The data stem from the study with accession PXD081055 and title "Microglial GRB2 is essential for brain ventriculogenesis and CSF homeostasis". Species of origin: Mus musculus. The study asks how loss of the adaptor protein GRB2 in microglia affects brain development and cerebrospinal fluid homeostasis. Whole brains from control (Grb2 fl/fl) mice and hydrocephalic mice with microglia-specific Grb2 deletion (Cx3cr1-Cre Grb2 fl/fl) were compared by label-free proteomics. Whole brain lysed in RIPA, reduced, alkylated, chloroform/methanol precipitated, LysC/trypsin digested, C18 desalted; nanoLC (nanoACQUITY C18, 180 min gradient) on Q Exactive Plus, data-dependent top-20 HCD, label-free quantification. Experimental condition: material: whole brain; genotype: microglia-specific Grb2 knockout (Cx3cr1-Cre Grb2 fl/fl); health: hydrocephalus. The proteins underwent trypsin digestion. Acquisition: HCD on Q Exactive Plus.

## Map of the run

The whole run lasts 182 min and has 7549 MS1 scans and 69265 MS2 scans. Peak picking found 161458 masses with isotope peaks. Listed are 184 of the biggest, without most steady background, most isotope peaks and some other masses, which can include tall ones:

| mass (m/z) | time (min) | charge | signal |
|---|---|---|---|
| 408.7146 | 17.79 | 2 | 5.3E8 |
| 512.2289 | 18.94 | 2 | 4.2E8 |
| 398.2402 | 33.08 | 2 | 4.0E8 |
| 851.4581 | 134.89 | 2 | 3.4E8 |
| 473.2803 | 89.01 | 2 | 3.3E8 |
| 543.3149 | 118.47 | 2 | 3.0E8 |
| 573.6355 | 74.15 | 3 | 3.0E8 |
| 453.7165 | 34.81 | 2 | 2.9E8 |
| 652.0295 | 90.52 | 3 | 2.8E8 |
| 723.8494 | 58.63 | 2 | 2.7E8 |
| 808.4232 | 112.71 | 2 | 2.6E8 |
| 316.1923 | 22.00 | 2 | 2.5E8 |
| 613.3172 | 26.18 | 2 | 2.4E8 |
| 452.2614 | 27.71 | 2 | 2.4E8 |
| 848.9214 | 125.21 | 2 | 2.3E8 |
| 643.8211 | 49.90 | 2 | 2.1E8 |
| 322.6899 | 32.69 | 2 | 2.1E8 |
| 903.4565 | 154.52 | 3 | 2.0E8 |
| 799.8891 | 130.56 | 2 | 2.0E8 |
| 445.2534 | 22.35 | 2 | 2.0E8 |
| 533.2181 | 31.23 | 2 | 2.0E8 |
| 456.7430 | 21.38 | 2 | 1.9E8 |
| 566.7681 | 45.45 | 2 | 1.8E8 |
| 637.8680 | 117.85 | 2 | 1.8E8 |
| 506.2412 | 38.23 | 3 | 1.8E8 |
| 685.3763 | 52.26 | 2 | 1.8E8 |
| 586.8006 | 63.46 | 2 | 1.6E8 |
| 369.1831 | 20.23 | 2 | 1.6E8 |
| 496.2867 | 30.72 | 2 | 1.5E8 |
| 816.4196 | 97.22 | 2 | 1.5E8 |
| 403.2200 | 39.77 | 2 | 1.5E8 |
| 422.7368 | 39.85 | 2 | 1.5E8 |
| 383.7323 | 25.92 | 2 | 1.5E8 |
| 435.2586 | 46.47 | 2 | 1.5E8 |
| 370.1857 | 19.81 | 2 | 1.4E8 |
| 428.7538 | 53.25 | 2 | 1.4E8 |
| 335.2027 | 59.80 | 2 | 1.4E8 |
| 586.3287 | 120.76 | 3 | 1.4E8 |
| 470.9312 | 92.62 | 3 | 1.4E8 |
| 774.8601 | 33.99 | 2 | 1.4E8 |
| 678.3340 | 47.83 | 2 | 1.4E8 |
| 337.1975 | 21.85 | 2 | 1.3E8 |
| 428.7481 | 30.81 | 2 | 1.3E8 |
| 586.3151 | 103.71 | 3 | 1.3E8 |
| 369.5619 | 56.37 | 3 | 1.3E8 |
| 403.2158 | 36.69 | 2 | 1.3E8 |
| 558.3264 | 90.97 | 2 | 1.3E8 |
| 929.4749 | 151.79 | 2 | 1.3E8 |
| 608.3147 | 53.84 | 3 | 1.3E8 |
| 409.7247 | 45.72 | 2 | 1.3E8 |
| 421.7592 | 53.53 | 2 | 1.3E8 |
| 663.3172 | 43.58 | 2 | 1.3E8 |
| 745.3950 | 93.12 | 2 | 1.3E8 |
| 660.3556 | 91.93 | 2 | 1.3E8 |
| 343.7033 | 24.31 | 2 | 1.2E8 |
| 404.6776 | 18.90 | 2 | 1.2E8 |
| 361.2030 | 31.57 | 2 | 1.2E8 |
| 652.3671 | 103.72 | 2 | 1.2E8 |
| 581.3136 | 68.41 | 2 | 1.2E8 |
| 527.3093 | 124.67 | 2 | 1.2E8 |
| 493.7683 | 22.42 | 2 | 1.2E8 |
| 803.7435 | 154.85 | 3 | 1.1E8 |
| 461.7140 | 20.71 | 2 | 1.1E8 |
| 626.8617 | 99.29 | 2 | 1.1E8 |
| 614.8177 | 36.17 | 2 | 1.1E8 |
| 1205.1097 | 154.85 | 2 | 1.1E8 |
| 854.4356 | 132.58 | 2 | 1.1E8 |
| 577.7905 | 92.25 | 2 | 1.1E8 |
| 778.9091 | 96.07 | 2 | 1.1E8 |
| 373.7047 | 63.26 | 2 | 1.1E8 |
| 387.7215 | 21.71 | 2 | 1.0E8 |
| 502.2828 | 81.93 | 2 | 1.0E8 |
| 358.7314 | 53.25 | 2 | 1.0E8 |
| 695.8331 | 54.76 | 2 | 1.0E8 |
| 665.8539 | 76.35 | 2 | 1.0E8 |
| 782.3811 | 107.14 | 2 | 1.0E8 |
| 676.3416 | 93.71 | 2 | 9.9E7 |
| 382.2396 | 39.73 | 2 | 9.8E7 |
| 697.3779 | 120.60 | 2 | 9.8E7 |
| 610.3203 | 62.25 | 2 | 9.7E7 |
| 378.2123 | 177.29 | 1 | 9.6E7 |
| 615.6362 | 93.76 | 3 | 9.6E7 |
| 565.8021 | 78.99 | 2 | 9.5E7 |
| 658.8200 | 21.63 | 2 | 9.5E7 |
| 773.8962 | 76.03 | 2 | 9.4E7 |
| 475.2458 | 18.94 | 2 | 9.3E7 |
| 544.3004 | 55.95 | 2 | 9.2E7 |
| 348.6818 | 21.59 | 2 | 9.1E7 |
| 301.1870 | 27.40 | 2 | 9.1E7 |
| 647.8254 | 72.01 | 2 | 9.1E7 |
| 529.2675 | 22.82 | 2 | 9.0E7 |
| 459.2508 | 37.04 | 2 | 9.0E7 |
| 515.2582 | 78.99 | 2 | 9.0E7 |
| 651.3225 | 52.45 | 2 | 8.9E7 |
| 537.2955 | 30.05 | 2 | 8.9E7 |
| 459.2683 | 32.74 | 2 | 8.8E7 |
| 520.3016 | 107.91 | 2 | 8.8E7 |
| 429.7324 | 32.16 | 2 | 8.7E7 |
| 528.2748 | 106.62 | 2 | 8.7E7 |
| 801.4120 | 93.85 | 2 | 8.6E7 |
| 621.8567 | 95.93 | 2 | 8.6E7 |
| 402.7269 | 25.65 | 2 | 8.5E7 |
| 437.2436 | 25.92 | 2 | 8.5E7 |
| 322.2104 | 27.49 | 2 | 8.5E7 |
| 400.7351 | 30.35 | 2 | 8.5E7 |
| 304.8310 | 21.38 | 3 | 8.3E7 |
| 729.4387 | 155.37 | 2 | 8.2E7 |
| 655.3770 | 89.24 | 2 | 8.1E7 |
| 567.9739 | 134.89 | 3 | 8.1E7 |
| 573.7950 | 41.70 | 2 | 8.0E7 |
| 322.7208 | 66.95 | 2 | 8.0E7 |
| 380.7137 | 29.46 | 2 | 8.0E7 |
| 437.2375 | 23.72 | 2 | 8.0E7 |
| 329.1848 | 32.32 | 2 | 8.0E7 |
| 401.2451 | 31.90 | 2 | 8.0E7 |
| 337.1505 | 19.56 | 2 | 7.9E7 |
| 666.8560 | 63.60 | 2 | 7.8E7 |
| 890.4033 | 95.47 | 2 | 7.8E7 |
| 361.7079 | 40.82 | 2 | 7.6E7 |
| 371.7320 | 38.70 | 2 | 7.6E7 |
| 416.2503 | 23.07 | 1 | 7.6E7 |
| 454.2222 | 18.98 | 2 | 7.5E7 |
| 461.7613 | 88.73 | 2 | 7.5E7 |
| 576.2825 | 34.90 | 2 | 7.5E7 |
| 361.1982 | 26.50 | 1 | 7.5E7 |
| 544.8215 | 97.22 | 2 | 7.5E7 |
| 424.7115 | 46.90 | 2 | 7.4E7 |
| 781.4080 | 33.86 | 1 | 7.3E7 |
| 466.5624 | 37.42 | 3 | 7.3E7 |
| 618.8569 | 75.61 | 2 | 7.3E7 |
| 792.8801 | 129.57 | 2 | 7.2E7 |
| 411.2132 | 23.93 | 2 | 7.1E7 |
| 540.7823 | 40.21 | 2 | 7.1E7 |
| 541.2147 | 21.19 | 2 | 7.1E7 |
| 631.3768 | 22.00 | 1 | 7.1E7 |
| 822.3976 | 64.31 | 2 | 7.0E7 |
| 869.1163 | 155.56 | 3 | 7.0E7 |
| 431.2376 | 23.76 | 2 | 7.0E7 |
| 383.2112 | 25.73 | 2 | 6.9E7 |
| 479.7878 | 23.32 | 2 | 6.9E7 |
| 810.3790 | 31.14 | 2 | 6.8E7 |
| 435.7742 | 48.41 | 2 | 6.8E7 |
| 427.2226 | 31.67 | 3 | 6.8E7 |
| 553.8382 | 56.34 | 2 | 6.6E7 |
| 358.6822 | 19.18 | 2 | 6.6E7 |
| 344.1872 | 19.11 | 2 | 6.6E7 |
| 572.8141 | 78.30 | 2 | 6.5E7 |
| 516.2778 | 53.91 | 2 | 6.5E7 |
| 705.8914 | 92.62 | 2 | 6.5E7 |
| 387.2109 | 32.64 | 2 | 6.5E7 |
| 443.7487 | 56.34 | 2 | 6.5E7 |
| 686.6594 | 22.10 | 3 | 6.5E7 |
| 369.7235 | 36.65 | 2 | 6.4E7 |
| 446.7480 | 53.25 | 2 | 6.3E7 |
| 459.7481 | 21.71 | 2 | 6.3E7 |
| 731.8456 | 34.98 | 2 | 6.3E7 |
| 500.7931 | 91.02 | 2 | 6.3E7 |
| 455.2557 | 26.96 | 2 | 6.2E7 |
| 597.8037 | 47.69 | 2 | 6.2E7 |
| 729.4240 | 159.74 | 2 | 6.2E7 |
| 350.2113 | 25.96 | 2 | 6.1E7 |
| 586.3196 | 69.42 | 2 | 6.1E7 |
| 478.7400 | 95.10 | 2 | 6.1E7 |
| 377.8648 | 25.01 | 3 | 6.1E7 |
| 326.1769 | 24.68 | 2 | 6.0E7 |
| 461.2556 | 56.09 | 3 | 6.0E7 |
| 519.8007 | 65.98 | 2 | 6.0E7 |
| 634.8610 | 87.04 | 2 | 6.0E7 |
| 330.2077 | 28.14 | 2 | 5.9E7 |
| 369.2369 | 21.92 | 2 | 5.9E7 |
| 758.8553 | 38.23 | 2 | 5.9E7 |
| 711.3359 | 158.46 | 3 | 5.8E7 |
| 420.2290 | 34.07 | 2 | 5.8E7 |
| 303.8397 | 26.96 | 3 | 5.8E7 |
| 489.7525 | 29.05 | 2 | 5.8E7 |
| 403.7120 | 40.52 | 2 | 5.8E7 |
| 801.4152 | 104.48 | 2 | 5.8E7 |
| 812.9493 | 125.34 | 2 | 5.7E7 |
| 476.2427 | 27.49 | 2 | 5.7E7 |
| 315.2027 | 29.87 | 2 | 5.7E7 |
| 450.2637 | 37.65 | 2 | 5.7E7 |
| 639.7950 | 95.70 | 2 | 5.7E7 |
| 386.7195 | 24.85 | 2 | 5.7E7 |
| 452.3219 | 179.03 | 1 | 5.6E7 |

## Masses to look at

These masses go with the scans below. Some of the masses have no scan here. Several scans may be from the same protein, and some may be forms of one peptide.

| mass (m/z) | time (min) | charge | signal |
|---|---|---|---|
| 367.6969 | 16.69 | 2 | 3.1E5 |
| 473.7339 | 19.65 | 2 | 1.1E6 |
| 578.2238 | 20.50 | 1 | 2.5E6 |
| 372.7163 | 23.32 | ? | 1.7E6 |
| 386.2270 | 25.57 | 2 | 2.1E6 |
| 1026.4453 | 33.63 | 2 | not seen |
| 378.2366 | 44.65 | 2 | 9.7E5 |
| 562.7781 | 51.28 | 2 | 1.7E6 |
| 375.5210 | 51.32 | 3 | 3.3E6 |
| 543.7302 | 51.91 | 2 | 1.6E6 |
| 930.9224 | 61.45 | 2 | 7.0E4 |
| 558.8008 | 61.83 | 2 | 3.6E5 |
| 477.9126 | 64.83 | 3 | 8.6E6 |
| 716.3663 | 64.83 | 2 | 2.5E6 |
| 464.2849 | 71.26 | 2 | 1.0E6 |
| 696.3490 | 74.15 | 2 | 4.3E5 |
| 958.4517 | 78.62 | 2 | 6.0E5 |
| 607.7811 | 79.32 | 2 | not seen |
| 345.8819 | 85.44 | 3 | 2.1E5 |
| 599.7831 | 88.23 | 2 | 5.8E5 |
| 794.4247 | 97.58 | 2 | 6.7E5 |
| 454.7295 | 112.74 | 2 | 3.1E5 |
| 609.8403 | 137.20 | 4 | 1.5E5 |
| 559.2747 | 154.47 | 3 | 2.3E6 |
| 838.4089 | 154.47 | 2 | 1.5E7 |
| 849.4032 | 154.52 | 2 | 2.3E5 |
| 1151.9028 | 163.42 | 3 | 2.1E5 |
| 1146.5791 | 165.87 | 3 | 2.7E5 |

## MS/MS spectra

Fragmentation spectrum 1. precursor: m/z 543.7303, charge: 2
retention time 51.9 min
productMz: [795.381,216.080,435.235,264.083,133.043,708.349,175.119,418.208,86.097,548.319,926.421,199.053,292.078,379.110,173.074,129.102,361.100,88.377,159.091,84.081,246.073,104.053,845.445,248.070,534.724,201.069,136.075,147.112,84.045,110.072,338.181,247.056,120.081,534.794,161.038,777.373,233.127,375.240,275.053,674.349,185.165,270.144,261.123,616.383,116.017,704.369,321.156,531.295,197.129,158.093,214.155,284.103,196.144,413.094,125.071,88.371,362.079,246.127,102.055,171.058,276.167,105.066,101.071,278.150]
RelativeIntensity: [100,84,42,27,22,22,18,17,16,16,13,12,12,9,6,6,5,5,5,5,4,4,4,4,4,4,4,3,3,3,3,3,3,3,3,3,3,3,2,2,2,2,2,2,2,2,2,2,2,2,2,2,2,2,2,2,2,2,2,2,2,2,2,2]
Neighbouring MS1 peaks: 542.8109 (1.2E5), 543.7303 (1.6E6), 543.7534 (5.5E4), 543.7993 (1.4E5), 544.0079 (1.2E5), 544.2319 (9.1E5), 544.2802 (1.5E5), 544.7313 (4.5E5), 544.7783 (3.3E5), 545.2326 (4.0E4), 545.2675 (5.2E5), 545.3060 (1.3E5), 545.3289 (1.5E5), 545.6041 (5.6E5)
ID: C[Carbamidomethyl]MSC[Carbamidomethyl]LPYR - 99%
Annotation:
86.097  immonium L/I
104.053  immonium M
133.043  a1
136.075  immonium Y
158.093  y1-17
175.119  y1
233.127  int. PY-28
248.070  int. SC[Carbamidomethyl]
261.123  int. PY
264.083  a2
292.078  b2
321.156  y2-17
338.181  y2
361.100  b3-18
379.110  b3
418.208  y3-17
435.235  y3
531.295  y4-17
534.724  parent-18(2+)
548.319  y4
708.349  y5
777.373  y6-18
795.381  y6
926.421  y7

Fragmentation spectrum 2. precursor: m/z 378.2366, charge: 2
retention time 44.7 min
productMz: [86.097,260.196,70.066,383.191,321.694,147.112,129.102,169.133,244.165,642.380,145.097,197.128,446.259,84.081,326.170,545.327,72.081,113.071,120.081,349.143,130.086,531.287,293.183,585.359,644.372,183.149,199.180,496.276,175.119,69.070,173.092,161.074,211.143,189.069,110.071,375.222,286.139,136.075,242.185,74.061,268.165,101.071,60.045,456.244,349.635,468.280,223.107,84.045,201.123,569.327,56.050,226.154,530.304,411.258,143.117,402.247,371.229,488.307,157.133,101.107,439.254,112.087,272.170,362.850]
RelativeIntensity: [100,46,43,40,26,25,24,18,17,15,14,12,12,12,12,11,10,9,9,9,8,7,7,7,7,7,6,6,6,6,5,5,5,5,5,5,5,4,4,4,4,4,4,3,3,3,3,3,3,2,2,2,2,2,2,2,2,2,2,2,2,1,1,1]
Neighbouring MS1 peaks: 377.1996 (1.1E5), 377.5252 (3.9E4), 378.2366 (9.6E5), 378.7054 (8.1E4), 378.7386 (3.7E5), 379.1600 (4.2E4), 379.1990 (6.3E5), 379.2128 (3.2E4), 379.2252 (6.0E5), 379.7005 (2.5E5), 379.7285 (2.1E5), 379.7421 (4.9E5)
ID: IPVADIK - 70%; LPVADIK - 30%
Leucine and isoleucine cannot be told apart here.
Annotation (best match):
70.066  immonium P
72.081  immonium V
84.081  immonium K-17
86.097  immonium L/I
101.107  immonium K
129.102  y1-18
130.086  y1-17
147.112  y1
169.133  int. PV-28
183.149  a2
197.128  int. PV
211.143  b2
242.185  y2-18
260.196  y2
268.165  int. PVA
286.139  int. VAD
321.694  y6(2+)
375.222  y3
383.191  int. PVAD
446.259  y4
468.280  a5
496.276  b5
545.327  y5
642.380  y6

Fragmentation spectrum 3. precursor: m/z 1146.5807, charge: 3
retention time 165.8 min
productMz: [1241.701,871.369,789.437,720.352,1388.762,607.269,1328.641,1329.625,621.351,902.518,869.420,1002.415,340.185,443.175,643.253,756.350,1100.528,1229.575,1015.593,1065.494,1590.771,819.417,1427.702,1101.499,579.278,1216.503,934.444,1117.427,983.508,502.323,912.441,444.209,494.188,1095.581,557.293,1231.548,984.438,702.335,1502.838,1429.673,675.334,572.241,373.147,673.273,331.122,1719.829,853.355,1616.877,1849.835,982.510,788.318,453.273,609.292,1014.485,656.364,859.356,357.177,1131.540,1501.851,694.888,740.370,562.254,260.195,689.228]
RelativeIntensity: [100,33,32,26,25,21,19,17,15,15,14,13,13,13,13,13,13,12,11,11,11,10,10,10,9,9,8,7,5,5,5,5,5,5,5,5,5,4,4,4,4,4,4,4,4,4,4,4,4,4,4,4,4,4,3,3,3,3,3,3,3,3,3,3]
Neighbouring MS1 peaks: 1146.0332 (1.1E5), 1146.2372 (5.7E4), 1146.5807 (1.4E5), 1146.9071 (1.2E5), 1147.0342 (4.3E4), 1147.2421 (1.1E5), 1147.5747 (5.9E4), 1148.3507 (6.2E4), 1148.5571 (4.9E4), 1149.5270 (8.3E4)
ID: YSDQLIVDMPTEDAELDLFPELIGTEEIIK with an M+1 precursor - 90%
Annotation:
260.195  y2
331.122  int. SDQ
340.185  int. PEL
357.177  int. DQL
443.175  int. PTED
444.209  int. SDQL
453.273  int. PELI
494.188  b4
502.323  y4
579.278  a5
607.269  b5
621.351  y11(2+)
643.253  int. PTEDAE
694.888  y12(2+)
702.335  b6-18
720.352  b6
789.437  y7
819.417  b7
902.518  y8
934.444  b8
1015.593  y9
1065.494  b9
1241.701  y11
1388.762  y12
1501.851  y13
1616.877  y14

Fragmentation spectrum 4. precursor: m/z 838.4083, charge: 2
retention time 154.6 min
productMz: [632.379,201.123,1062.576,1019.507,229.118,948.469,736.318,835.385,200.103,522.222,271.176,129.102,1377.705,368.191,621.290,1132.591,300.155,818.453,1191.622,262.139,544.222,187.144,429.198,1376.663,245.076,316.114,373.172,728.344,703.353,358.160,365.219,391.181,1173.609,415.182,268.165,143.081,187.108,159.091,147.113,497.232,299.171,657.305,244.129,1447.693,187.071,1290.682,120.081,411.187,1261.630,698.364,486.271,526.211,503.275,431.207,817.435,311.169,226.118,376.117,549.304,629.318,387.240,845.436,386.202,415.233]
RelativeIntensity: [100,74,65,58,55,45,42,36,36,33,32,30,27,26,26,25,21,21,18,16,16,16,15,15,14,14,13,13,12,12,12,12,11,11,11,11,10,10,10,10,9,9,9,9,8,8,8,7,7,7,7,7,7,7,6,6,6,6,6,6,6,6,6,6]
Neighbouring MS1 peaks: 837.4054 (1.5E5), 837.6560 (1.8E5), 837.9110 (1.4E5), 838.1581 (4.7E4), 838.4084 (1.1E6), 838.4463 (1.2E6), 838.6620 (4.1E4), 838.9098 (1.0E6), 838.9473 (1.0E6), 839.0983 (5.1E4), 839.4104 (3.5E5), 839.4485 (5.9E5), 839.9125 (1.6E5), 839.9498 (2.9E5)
ID: DLADELALVDVMEDK - 99%
Annotation:
129.102  y1-18
147.113  y1
187.071  int. AD
201.123  a2
229.118  b2
244.129  y2-18
245.076  int. DE
262.139  y2
300.155  b3
316.114  int. ADE
358.160  int. DEL
373.172  y3-18
376.117  int. MED
391.181  y3
415.182  b4
429.198  int. LADE
522.222  y4
526.211  b5-18
544.222  b5
621.290  y5
629.318  a6
657.305  b6
728.344  b7
736.318  y6
835.385  y7
948.469  y8
1019.507  y9
1132.591  y10
1261.630  y11
1376.663  y12
1447.693  y13
Likely co-fragmented peptide: AAGVSVEPFWPGLFAK, 2+, precursor 838.45. Ions: b2 143.081, b3 200.103, b4 299.171, y3 365.219, b5 386.202, y6 632.379, y7 818.453, y9 1062.576, y10 1191.622, y11 1290.682

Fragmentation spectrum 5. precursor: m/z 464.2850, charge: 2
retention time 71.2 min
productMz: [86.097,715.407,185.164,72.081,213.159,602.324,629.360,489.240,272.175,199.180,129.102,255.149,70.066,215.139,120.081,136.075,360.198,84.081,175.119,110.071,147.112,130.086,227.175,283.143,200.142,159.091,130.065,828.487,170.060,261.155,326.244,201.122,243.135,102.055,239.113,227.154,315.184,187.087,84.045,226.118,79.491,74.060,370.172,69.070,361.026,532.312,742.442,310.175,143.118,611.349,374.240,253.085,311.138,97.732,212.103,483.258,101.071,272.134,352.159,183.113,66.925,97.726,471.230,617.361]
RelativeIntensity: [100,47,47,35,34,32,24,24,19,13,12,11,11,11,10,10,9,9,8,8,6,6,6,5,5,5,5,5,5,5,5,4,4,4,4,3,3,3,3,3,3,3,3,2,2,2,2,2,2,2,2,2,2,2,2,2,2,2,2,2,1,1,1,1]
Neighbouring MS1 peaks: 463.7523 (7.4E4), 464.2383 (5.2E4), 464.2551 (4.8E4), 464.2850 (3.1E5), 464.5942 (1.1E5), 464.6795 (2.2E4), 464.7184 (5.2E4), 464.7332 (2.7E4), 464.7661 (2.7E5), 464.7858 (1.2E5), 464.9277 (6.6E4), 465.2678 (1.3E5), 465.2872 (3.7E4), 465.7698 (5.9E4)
ID: VLLLEANR - 99%
Annotation:
72.081  immonium V
84.045  immonium E-18
86.097  immonium L/I
102.055  immonium E
175.119  y1
185.164  a2
199.180  int. LL-28
213.159  b2
215.139  int. LE-28
227.175  int. LL
243.135  int. LE
272.134  y2-17
326.244  b3
360.198  y3
471.230  y4-18
489.240  y4
602.324  y5
715.407  y6
828.487  y7

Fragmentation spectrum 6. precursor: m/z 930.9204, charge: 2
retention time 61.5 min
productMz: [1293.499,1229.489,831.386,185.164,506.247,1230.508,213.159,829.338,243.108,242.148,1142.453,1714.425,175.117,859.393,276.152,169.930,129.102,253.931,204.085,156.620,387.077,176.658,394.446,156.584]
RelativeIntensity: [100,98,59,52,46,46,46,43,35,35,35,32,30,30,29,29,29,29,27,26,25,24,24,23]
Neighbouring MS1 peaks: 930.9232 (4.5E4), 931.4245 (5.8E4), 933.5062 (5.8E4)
ID: VLQNLSTM[Oxidation]EC[Carbamidomethyl]YTEEK - 90%
Annotation:
129.102  y1-18
185.164  a2
213.159  b2
276.152  y2
506.247  y4
829.338  y6
1229.489  y10-64
1293.499  y10

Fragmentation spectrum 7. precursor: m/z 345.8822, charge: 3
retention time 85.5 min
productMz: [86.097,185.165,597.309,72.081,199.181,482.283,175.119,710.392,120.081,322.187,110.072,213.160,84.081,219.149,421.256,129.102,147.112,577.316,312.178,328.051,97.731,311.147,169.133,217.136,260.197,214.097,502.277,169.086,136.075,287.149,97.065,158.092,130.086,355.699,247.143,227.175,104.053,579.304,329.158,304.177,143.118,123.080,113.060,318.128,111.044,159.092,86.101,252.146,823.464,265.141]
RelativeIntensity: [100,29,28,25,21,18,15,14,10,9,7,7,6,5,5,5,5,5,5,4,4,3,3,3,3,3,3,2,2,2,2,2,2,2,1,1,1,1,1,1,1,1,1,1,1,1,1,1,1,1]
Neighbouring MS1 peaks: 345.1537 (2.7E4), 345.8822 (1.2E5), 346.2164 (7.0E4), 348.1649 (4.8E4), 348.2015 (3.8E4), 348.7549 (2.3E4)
ID: LVLLDGIHR - 99%
Annotation:
72.081  immonium V
86.097  immonium L/I
110.072  immonium H
158.092  y1-17
175.119  y1
185.165  a2
199.181  int. LL-28
213.160  b2
227.175  int. LL
312.178  y2
355.699  y6(2+)
482.283  y4
579.304  y5-18
597.309  y5
710.392  y6

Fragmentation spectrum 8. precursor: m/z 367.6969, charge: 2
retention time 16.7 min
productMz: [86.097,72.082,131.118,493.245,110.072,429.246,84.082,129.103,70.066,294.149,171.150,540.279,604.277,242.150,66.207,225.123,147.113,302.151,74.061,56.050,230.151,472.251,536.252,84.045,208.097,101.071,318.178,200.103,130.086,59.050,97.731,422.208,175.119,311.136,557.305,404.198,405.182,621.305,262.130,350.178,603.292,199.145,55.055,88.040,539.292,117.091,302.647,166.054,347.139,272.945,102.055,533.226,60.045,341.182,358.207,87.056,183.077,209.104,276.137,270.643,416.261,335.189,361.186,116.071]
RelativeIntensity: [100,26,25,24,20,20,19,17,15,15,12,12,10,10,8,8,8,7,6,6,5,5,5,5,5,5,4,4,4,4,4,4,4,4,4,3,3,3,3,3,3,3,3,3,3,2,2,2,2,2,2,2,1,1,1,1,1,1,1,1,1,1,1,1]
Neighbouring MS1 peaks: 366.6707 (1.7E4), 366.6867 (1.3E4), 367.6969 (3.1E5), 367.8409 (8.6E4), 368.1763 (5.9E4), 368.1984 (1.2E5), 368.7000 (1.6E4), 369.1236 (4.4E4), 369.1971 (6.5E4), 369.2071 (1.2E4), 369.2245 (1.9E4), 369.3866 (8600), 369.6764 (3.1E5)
ID: VVNAM[Oxidation]GK - 65%
Annotation:
72.082  immonium V
84.082  immonium K-17
87.056  immonium N
129.103  y1-18
130.086  y1-17
147.113  y1
171.150  a2
199.145  b2
358.207  y4-64
404.198  y4-18
405.182  y4-17
422.208  y4
472.251  y5-64
536.252  y5

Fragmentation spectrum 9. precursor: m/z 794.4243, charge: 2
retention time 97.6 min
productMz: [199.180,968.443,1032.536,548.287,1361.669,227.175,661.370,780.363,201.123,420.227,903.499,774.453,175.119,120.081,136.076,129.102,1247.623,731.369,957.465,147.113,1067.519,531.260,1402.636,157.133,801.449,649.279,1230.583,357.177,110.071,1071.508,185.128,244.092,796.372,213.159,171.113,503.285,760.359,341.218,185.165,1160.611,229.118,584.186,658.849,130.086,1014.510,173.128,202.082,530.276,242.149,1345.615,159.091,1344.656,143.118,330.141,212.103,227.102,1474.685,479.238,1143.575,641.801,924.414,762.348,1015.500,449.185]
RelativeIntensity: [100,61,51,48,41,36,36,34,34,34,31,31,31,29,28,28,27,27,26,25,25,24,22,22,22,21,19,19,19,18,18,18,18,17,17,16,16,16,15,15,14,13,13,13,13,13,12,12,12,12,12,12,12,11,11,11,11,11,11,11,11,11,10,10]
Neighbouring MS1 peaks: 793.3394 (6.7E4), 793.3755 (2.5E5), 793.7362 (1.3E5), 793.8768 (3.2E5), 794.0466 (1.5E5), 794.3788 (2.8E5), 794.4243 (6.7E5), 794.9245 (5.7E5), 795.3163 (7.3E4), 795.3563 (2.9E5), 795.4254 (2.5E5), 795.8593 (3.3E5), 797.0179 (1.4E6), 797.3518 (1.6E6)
ID: LINSQEELIQC[Carbamidomethyl]LK - 99%
Annotation:
129.102  y1-18
130.086  y1-17
147.113  y1
199.180  a2
202.082  int. NS
227.175  b2
242.149  int. IQ
330.141  int. NSQ
341.218  b3
420.227  y3
530.276  y4-18
531.260  y4-17
548.287  y4
661.370  y5
774.453  y6
903.499  y7
1032.536  y8
1143.575  y9-17
1247.623  y10
1344.656  y11-17
1361.669  y11

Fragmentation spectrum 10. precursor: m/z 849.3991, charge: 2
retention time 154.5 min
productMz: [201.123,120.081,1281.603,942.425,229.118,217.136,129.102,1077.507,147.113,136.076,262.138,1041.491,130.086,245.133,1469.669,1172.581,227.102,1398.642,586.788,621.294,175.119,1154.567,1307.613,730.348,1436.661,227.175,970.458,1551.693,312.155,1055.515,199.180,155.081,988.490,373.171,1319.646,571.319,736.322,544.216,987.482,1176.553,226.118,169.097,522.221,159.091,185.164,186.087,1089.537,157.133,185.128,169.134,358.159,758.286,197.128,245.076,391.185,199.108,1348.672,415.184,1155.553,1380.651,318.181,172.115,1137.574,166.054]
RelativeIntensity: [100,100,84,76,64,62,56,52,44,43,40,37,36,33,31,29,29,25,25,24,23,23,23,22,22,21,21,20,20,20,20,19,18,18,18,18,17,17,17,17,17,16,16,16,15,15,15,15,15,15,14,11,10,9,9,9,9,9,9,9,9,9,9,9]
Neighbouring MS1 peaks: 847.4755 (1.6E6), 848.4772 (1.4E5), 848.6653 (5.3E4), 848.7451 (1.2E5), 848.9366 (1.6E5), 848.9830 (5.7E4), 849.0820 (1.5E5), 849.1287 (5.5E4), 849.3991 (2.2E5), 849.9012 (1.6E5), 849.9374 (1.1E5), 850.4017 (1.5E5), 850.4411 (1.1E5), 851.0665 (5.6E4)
Against scan 4, the neutral mass is about 21.98 Da heavier. Shared peaks include that scan's b2, b4, b5, y1, y2, y3, y4 and y5. Moved by the same mass: that scan's y6 to 758.286, y8 to 970.458, y9 to 1041.491, y10 to 1154.567, y12 to 1398.642.
ID: DLADELALVDVMEDK plus a sodium ion in place of a proton (+21.982 Da), site not determined - 90%
Annotation:
129.102  y1-18
130.086  y1-17
147.113  y1
201.123  a2
229.118  b2
262.138  y2
358.159  int. DEL
373.171  y3-18
391.185  y3
415.184  b4
522.221  y4
544.216  b5
621.294  y5
758.286  y6
970.458  y8
1041.491  y9
1077.507  b10
1154.567  y10
1176.553  b11
1307.613  b12
1380.651  y12-18
1398.642  y12
1436.661  b13
1469.669  y13
1551.693  b14

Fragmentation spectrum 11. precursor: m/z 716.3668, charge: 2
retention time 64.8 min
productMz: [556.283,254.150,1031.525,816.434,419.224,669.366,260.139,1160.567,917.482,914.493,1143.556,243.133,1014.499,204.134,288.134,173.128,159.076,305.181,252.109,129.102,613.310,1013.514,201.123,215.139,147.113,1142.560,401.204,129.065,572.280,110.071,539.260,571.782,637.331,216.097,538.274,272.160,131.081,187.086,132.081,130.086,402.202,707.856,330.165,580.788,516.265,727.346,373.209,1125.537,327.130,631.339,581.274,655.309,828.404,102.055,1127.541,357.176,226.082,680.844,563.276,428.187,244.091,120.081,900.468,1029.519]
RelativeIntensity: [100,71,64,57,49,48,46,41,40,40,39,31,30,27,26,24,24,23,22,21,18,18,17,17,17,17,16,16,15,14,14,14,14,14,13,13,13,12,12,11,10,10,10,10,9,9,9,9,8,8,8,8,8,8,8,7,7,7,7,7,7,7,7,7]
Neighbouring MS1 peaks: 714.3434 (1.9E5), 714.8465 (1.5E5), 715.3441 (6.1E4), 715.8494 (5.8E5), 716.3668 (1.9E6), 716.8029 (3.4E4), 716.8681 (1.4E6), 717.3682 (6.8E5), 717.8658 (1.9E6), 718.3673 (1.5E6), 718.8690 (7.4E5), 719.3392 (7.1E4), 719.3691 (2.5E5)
ID: ASLENTFIHNTGK - 99%
Annotation:
102.055  immonium E
110.071  immonium H
120.081  immonium F
129.102  y1-18
130.086  y1-17
131.081  a2
147.113  y1
159.076  b2
173.128  int. SL-28
201.123  int. SL
204.134  y2
215.139  int. LE-28
216.097  int. NT
226.082  int. EN-18
243.133  int. LE
244.091  int. EN
252.109  int. HN
254.150  b3-18
272.160  b3
305.181  y3
330.165  int. SLE
357.176  int. LEN
373.209  a4
401.204  b4
419.224  y4
516.265  y9(2+)
538.274  y5-18
539.260  y5-17
556.283  y5
571.782  y10-18(2+)
572.280  y10-17(2+)
580.788  y10(2+)
637.331  y11(2+)
669.366  y6
680.844  y12(2+)
707.856  parent-17(2+)
816.434  y7
917.482  y8
1014.499  y9-17
1031.525  y9
1127.541  b10
1142.560  y10-18
1160.567  y10

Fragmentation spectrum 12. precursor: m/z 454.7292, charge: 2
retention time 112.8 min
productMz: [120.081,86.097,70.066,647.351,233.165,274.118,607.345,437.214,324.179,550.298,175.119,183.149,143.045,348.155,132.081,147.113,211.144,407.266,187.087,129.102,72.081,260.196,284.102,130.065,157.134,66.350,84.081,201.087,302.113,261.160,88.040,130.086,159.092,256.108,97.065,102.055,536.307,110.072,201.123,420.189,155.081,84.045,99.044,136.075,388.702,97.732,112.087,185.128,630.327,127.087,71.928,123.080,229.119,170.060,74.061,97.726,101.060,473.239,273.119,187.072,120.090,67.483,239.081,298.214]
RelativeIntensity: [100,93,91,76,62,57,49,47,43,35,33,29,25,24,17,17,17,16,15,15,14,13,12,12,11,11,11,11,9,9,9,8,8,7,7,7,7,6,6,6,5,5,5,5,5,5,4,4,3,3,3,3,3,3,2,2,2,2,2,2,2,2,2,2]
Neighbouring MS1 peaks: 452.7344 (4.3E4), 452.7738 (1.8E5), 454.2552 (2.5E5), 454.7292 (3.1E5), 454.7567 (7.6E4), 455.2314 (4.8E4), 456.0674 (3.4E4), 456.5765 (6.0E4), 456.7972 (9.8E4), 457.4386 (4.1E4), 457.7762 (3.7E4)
ID: DWAEFLK - 99%
Annotation:
84.045  immonium E-18
84.081  immonium K-17
86.097  immonium L/I
88.040  a1
102.055  immonium E
120.081  immonium F
129.102  y1-18
130.086  y1-17
147.113  y1
159.092  immonium W
260.196  y2
274.118  a2
284.102  b2-18
302.113  b2
348.155  int. AEF
388.702  y6-17(2+)
407.266  y3
536.307  y4
607.345  y5

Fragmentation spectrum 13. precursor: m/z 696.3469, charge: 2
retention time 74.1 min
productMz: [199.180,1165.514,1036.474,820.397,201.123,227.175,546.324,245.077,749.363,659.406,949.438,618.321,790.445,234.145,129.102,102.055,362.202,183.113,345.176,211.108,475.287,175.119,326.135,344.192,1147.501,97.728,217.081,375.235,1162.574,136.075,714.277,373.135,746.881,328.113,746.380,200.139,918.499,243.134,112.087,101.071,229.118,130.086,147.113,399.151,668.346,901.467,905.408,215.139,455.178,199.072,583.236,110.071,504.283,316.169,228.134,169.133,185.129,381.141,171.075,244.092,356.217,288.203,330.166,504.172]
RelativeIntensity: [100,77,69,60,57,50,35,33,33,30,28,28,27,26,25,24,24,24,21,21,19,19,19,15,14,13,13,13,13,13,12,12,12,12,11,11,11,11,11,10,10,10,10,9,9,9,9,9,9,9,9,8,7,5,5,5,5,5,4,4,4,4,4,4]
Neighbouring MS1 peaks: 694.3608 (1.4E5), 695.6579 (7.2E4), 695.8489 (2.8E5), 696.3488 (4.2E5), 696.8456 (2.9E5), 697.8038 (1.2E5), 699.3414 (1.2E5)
ID: LLESEAMNESLR - 99%
Annotation:
102.055  immonium E
112.087  immonium R-17
175.119  y1
183.113  int. SL-18
199.072  int. ES-18
199.180  a2
201.123  int. SL
215.139  int. LE-28
217.081  int. ES
227.175  b2
243.134  int. LE
244.092  int. NE
288.203  y2
330.166  int. LES
356.217  b3
375.235  y3
504.283  y4
618.321  y5
749.363  y6
820.397  y7
949.438  y8
1036.474  y9
1147.501  y10-18
1165.514  y10
Likely co-fragmented peptide: EVDEQMLAIQSK, 2+, precursor 695.85. Ions: y1 147.113, b2 229.118, y2 234.145, y3 362.202, y4 475.287, y5 546.324, y6 659.406, y7 790.445, y10 1162.574

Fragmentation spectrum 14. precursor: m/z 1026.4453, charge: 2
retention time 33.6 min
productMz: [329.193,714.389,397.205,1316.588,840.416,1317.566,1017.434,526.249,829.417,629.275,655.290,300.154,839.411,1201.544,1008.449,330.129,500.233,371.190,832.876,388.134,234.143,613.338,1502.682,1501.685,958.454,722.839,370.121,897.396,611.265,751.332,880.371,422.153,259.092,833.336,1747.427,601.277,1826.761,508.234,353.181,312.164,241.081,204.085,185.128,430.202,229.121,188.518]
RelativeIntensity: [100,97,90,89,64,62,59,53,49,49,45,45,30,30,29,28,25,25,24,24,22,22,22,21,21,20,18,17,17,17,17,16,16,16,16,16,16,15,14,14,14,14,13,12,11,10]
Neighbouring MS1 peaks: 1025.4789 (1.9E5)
ID: EEEYGKDNEEDTGLNPGR - 99%
Annotation:
241.081  b2-18
259.092  b2
312.164  y3-17
329.193  y3
370.121  b3-18
388.134  b3
422.153  int. EEY
601.277  y11(2+)
613.338  y6
714.389  y7
722.839  y13(2+)
829.417  y8
832.876  y15(2+)
833.336  b7-18
897.396  y16(2+)
958.454  y9
1017.434  parent-18(2+)
1201.544  y11
1316.588  y12
1501.685  y14
1502.682  y14 13C

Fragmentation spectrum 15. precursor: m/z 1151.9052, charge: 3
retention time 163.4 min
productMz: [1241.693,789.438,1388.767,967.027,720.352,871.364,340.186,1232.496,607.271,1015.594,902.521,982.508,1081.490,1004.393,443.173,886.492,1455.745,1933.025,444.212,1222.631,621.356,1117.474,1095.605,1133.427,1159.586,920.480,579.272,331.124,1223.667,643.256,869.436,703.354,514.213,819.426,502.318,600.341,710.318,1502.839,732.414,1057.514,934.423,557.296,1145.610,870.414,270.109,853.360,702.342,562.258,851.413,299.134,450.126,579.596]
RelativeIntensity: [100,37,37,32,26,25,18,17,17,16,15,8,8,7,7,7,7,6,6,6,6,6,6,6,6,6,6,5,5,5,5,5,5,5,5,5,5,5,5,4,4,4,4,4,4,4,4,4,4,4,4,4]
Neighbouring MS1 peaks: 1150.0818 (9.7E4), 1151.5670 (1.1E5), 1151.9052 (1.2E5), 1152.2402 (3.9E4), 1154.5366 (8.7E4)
ID: YSDQLIVDM[Oxidation]PTEDAELDLFPELIGTEEIIK with an M+1 precursor - 90%
Annotation:
331.124  int. SDQ
340.186  int. PEL
444.212  int. SDQL
502.318  y4
514.213  int. PTEDA
607.271  b5
621.356  y11(2+)
643.256  int. PTEDAE
702.342  b6-18
720.352  b6
732.414  y6
789.438  y7
819.426  b7
902.521  y8
1015.594  y9
1081.490  b9
1241.693  y11
1388.767  y12

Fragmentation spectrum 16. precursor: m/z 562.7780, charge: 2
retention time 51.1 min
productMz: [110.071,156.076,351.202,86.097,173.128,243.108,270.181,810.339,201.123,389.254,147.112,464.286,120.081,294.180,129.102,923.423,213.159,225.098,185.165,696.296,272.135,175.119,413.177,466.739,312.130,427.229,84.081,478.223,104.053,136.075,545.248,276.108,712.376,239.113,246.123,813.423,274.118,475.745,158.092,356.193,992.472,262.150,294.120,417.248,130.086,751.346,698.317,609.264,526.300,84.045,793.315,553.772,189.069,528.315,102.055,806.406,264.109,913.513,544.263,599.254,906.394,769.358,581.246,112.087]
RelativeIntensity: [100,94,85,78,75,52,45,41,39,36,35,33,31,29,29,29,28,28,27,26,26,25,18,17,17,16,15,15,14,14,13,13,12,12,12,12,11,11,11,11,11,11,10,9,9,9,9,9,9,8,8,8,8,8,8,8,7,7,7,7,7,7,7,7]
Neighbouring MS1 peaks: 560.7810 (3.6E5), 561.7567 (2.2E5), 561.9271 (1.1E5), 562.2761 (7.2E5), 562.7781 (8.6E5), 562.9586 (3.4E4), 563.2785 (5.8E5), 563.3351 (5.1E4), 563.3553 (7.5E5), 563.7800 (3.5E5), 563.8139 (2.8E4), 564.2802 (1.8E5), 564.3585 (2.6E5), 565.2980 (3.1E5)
ID: SIINSMSESR with an M+1 precursor - 90%
Annotation:
84.045  immonium E-18
86.097  immonium L/I
102.055  immonium E
104.053  immonium M
112.087  immonium R-17
158.092  y1-17
173.128  a2
175.119  y1
201.123  b2
262.150  y2
478.223  y4
609.264  y5
696.296  y6
793.315  y7-17
810.339  y7
906.394  y8-17
923.423  y8

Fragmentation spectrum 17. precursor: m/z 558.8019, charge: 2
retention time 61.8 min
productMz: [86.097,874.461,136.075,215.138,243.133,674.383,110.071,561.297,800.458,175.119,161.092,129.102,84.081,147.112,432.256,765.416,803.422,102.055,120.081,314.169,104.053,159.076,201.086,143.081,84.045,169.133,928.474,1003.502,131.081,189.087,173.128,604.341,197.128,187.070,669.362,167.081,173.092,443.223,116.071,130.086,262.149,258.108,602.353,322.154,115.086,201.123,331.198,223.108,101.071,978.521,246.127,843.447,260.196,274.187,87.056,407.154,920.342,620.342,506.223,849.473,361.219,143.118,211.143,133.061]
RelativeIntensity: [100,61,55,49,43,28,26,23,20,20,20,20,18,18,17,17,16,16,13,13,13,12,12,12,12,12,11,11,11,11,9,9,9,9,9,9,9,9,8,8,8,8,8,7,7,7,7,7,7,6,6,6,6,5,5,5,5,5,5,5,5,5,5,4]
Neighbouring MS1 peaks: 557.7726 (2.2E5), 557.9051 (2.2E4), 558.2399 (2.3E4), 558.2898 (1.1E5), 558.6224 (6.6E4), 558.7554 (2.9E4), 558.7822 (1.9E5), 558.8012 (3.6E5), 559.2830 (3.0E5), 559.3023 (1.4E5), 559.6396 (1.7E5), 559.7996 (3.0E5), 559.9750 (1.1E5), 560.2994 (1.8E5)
ID: LEAELEAVSR - 90%
Annotation:
84.045  immonium E-18
86.097  immonium L/I
102.055  immonium E
173.092  int. EA-28
175.119  y1
201.086  int. EA
215.138  a2
243.133  b2
262.149  y2
314.169  b3
361.219  y3
432.256  y4
561.297  y5
674.383  y6
803.422  y7
874.461  y8
1003.502  y9

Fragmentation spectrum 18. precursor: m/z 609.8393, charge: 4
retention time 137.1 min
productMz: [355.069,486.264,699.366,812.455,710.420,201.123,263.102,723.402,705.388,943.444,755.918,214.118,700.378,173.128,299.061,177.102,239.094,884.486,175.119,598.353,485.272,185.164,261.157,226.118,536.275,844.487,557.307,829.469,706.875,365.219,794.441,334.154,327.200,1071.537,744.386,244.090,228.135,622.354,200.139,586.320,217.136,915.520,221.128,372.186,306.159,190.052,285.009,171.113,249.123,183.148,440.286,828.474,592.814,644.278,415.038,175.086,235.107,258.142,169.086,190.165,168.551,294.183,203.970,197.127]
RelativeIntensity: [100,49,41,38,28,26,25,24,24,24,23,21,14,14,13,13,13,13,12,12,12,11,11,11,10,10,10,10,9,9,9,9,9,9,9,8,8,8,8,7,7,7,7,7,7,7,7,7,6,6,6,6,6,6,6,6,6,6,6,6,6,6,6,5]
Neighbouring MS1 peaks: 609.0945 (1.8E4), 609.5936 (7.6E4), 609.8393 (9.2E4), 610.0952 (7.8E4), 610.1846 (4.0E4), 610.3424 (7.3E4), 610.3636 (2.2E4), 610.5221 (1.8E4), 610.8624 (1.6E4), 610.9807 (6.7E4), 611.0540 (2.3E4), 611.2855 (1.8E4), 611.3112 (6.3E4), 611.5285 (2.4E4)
ID: [Acetyl]-ATLKDQLIVDLLKEEQAPQNK - 90%
Annotation:
261.157  y2
372.186  y3-17
485.272  int. LKDQ
486.264  y4
536.275  y9(2+)
557.307  y5
592.814  y10(2+)
699.366  b6
706.875  y12(2+)
794.441  b7-18
812.455  b7
943.444  y8
1071.537  y9

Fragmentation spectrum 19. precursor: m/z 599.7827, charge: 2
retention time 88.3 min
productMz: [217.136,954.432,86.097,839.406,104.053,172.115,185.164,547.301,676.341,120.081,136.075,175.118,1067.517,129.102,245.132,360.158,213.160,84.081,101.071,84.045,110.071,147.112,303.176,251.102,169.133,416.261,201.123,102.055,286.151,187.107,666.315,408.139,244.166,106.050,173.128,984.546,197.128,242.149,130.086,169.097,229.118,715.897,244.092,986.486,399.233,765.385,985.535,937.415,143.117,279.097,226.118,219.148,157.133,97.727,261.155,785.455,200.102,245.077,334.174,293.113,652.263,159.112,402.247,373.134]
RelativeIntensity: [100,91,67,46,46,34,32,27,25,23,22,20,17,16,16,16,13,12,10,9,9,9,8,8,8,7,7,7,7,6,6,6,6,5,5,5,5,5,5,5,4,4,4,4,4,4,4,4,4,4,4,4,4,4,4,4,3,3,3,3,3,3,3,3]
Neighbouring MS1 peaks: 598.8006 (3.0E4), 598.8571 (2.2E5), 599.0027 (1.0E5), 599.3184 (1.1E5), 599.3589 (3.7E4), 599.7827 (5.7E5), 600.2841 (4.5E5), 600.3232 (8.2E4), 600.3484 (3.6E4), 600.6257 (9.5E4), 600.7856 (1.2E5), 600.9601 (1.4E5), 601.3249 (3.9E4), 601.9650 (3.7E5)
ID: MLDYEMLQR - 99%
Annotation:
84.045  immonium E-18
86.097  immonium L/I
101.071  immonium Q
102.055  immonium E
104.053  immonium M
136.075  immonium Y
175.118  y1
201.123  int. LD-28
217.136  a2
229.118  int. LD
242.149  int. LQ
245.132  b2
251.102  int. DY-28
279.097  int. DY
286.151  y2-17
293.113  int. YE
303.176  y2
360.158  b3
399.233  y3-17
408.139  int. DYE
416.261  y3
547.301  y4
652.263  b5
676.341  y5
839.406  y6
954.432  y7
1067.517  y8

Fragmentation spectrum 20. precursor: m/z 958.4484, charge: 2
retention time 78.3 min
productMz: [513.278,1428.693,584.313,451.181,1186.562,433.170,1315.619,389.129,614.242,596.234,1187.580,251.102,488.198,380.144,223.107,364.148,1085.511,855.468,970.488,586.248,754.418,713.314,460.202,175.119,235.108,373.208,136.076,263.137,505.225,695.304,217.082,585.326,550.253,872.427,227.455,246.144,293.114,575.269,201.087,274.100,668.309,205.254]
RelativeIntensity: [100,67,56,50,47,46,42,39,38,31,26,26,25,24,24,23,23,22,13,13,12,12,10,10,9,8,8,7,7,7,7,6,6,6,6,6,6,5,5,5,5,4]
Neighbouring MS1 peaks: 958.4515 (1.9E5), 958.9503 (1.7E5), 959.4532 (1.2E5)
ID: DTDGVLETDDTGIAPGSPR - 99%
Annotation:
175.119  y1
217.082  b2
274.100  int. TDG
389.129  b4
460.202  a5
488.198  b5
513.278  y5
584.313  y6
754.418  y8
855.468  y9
970.488  y10
1085.511  y11
1186.562  y12
1315.619  y13
1428.693  y14

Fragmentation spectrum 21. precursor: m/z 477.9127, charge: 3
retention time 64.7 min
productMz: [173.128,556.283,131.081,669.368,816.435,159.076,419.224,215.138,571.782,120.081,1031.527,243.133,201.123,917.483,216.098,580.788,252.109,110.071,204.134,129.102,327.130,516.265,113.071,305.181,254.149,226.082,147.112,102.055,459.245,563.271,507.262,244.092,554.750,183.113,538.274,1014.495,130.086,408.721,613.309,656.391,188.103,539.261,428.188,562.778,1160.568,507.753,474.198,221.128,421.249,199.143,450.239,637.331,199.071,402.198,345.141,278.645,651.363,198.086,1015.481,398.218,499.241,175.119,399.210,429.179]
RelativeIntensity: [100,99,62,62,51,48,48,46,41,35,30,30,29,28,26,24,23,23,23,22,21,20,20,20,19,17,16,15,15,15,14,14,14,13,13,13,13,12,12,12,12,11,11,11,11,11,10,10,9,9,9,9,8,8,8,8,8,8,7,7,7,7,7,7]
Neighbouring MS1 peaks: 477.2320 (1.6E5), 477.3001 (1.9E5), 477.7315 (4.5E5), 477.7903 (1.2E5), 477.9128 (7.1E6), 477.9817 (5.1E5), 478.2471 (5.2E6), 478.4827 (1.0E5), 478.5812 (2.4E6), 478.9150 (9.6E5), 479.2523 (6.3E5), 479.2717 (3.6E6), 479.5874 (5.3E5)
Same neutral mass as scan 11, in a different charge state and at about the same time. Shared peaks include that scan's y6, y7, y8, y9, y9(2+), y10, y10(2+) and y11(2+).
ID: ASLENTFIHNTGK - 99%
Annotation:
102.055  immonium E
110.071  immonium H
120.081  immonium F
129.102  y1-18
130.086  y1-17
131.081  a2
147.112  y1
159.076  b2
173.128  int. SL-28
183.113  int. SL-18
188.103  int. NT-28
198.086  int. NT-18
201.123  int. SL
204.134  y2
215.138  int. LE-28
216.098  int. NT
226.082  int. EN-18
243.133  int. LE
244.092  int. EN
252.109  int. HN
254.149  b3-18
278.645  y5(2+)
305.181  y3
327.130  int. ENT-18
345.141  int. ENT
398.218  int. FIH
402.198  y4-17
408.721  y7(2+)
419.224  y4
450.239  y8-18(2+)
459.245  y8(2+)
507.753  y9-17(2+)
516.265  y9(2+)
538.274  y5-18
539.261  y5-17
556.283  y5
571.782  y10-18(2+)
580.788  y10(2+)
637.331  y11(2+)
651.363  y6-18
669.368  y6
816.435  y7
917.483  y8
1014.495  y9-17
1031.527  y9
1160.568  y10

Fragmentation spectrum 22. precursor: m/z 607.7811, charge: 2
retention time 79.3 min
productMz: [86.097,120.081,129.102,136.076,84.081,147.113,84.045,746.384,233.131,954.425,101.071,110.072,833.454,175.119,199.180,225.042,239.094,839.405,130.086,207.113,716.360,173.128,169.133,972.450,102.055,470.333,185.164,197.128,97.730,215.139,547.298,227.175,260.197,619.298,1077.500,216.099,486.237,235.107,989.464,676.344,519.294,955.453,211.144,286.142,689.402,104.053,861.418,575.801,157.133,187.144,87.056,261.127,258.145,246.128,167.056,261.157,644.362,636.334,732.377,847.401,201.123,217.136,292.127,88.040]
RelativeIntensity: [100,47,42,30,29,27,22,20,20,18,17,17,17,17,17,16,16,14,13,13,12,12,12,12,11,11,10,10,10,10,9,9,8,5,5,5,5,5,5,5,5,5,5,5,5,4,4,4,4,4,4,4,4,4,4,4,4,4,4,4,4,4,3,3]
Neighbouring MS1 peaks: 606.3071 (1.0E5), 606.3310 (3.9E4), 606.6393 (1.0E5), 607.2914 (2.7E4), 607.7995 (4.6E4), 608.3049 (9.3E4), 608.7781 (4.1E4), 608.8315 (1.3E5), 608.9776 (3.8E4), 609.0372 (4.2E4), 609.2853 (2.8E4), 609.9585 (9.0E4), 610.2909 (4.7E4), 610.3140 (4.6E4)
Against scan 19, this peptide measures about 16.00 Da heavier. The peaks in common include that scan's y1, y4, y5, y6 and y7. Moved by the same mass: that scan's b2 to 261.127.
ID: M[Oxidation]LDYEMLQR - 99%
Annotation:
84.045  immonium E-18
86.097  immonium L/I
88.040  immonium D
101.071  immonium Q
102.055  immonium E
104.053  immonium M
136.076  immonium Y
175.119  y1
197.128  b2-64
233.131  a2
261.127  b2
547.298  y4
676.344  y5
839.405  y6
954.425  y7

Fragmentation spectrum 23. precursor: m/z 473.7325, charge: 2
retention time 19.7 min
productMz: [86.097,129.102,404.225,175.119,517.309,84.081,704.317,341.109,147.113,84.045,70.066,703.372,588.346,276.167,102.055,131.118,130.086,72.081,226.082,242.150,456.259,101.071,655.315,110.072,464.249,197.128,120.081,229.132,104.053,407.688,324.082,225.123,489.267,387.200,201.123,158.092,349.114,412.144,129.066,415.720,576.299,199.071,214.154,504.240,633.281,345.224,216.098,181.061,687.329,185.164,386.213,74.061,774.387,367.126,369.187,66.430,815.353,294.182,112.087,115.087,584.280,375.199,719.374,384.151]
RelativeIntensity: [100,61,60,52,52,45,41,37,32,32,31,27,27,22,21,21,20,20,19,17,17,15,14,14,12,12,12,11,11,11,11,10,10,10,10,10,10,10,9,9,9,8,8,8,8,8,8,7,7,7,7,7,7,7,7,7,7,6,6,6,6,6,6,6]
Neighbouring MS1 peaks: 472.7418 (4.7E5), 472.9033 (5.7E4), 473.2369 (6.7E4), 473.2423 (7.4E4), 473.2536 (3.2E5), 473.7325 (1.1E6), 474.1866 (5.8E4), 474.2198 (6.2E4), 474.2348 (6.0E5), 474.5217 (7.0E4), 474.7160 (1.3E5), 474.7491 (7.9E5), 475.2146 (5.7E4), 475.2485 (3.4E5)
ID: ENDAIQTR - 99%
Annotation:
74.061  immonium T
84.045  immonium E-18
86.097  immonium L/I
101.071  immonium Q
102.055  a1
112.087  immonium R-17
158.092  y1-17
175.119  y1
214.154  int. IQ-28
216.098  a2
226.082  b2-18
242.150  int. IQ
276.167  y2
341.109  b3-18
386.213  y3-18
387.200  y3-17
404.225  y3
412.144  b4-18
517.309  y4
588.346  y5
703.372  y6

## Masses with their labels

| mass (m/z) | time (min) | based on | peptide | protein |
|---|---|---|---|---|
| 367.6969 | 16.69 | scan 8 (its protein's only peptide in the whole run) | VVNAM[Oxidation]GK (uncertain) | Lims1, if the peptide is right (rests on one peptide) |
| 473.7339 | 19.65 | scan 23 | ENDAIQTR | Rock2 |
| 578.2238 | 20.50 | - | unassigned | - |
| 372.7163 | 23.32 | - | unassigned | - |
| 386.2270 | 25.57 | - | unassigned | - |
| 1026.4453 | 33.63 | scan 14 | EEEYGKDNEEDTGLNPGR | Ptprz1 |
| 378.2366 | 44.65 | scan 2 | IPVADIK (I or L uncertain) | Elmo2 (or a close relative) |
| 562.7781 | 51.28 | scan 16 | SIINSMSESR with an M+1 precursor | - |
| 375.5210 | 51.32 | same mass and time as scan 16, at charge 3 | SIINSMSESR with an M+1 precursor | - |
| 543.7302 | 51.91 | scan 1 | C[Carbamidomethyl]MSC[Carbamidomethyl]LPYR | Ptprz1 |
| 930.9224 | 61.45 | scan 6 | VLQNLSTM[Oxidation]EC[Carbamidomethyl]YTEEK | Kif21b |
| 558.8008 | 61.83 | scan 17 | LEAELEAVSR | Clip2 |
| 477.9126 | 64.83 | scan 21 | ASLENTFIHNTGK | Ptprz1 |
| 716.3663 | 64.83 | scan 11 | ASLENTFIHNTGK | Ptprz1 |
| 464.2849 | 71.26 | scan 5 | VLLLEANR | Clip2 |
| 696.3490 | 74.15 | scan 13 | LLESEAMNESLR | Kif21b |
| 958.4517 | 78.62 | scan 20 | DTDGVLETDDTGIAPGSPR | Ptprz1 |
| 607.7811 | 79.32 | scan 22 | M[Oxidation]LDYEMLQR | Clip2 |
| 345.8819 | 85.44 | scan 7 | LVLLDGIHR | Vwa8 |
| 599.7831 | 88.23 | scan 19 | MLDYEMLQR | Clip2 |
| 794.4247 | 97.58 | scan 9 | LINSQEELIQC[Carbamidomethyl]LK | Kif21b |
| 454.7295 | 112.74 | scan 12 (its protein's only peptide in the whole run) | DWAEFLK | Dnal1 (rests on one peptide) |
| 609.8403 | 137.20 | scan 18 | [Acetyl]-ATLKDQLIVDLLKEEQAPQNK | Ldha (or a close relative) |
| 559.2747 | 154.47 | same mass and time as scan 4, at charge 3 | DLADELALVDVMEDK | Ldha |
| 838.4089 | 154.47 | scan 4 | DLADELALVDVMEDK | Ldha |
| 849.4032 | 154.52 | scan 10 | DLADELALVDVMEDK, carrying a sodium ion in place of a proton (+21.982 Da) at an undetermined site | Ldha |
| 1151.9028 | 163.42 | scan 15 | YSDQLIVDM[Oxidation]PTEDAELDLFPELIGTEEIIK with an M+1 precursor | Ptprz1 |
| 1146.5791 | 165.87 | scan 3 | YSDQLIVDMPTEDAELDLFPELIGTEEIIK with an M+1 precursor | Ptprz1 |

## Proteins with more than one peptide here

- Scans 1, 3, 11, 14, 15, 20 and 21: 5 peptides of Receptor-type tyrosine-protein phosphatase zeta (Ptprz1, B9EKR1). These scans cover residues 88-100, 400-447, 1448-1455 and 1574-1592 of its 2312 residues.
- Scans 4, 10 and 18: 2 peptides of L-lactate dehydrogenase A chain (Ldha, P06151). These scans cover residues 2-22 and 43-57 of its 332 residues. 1 of the peptides could also come from a close relative.
- Scans 5, 17, 19 and 22: 3 peptides of CAP-Gly domain-containing linker protein 2 (Clip2, Q9Z0H8). These scans cover residues 764-772, 878-887 and 915-922 of its 1047 residues.
- Scans 6, 9 and 13: 3 peptides of Kinesin-like protein KIF21B (Kif21b, Q9QXL1). These scans cover residues 193-205, 493-504 and 689-703 of its 1668 residues.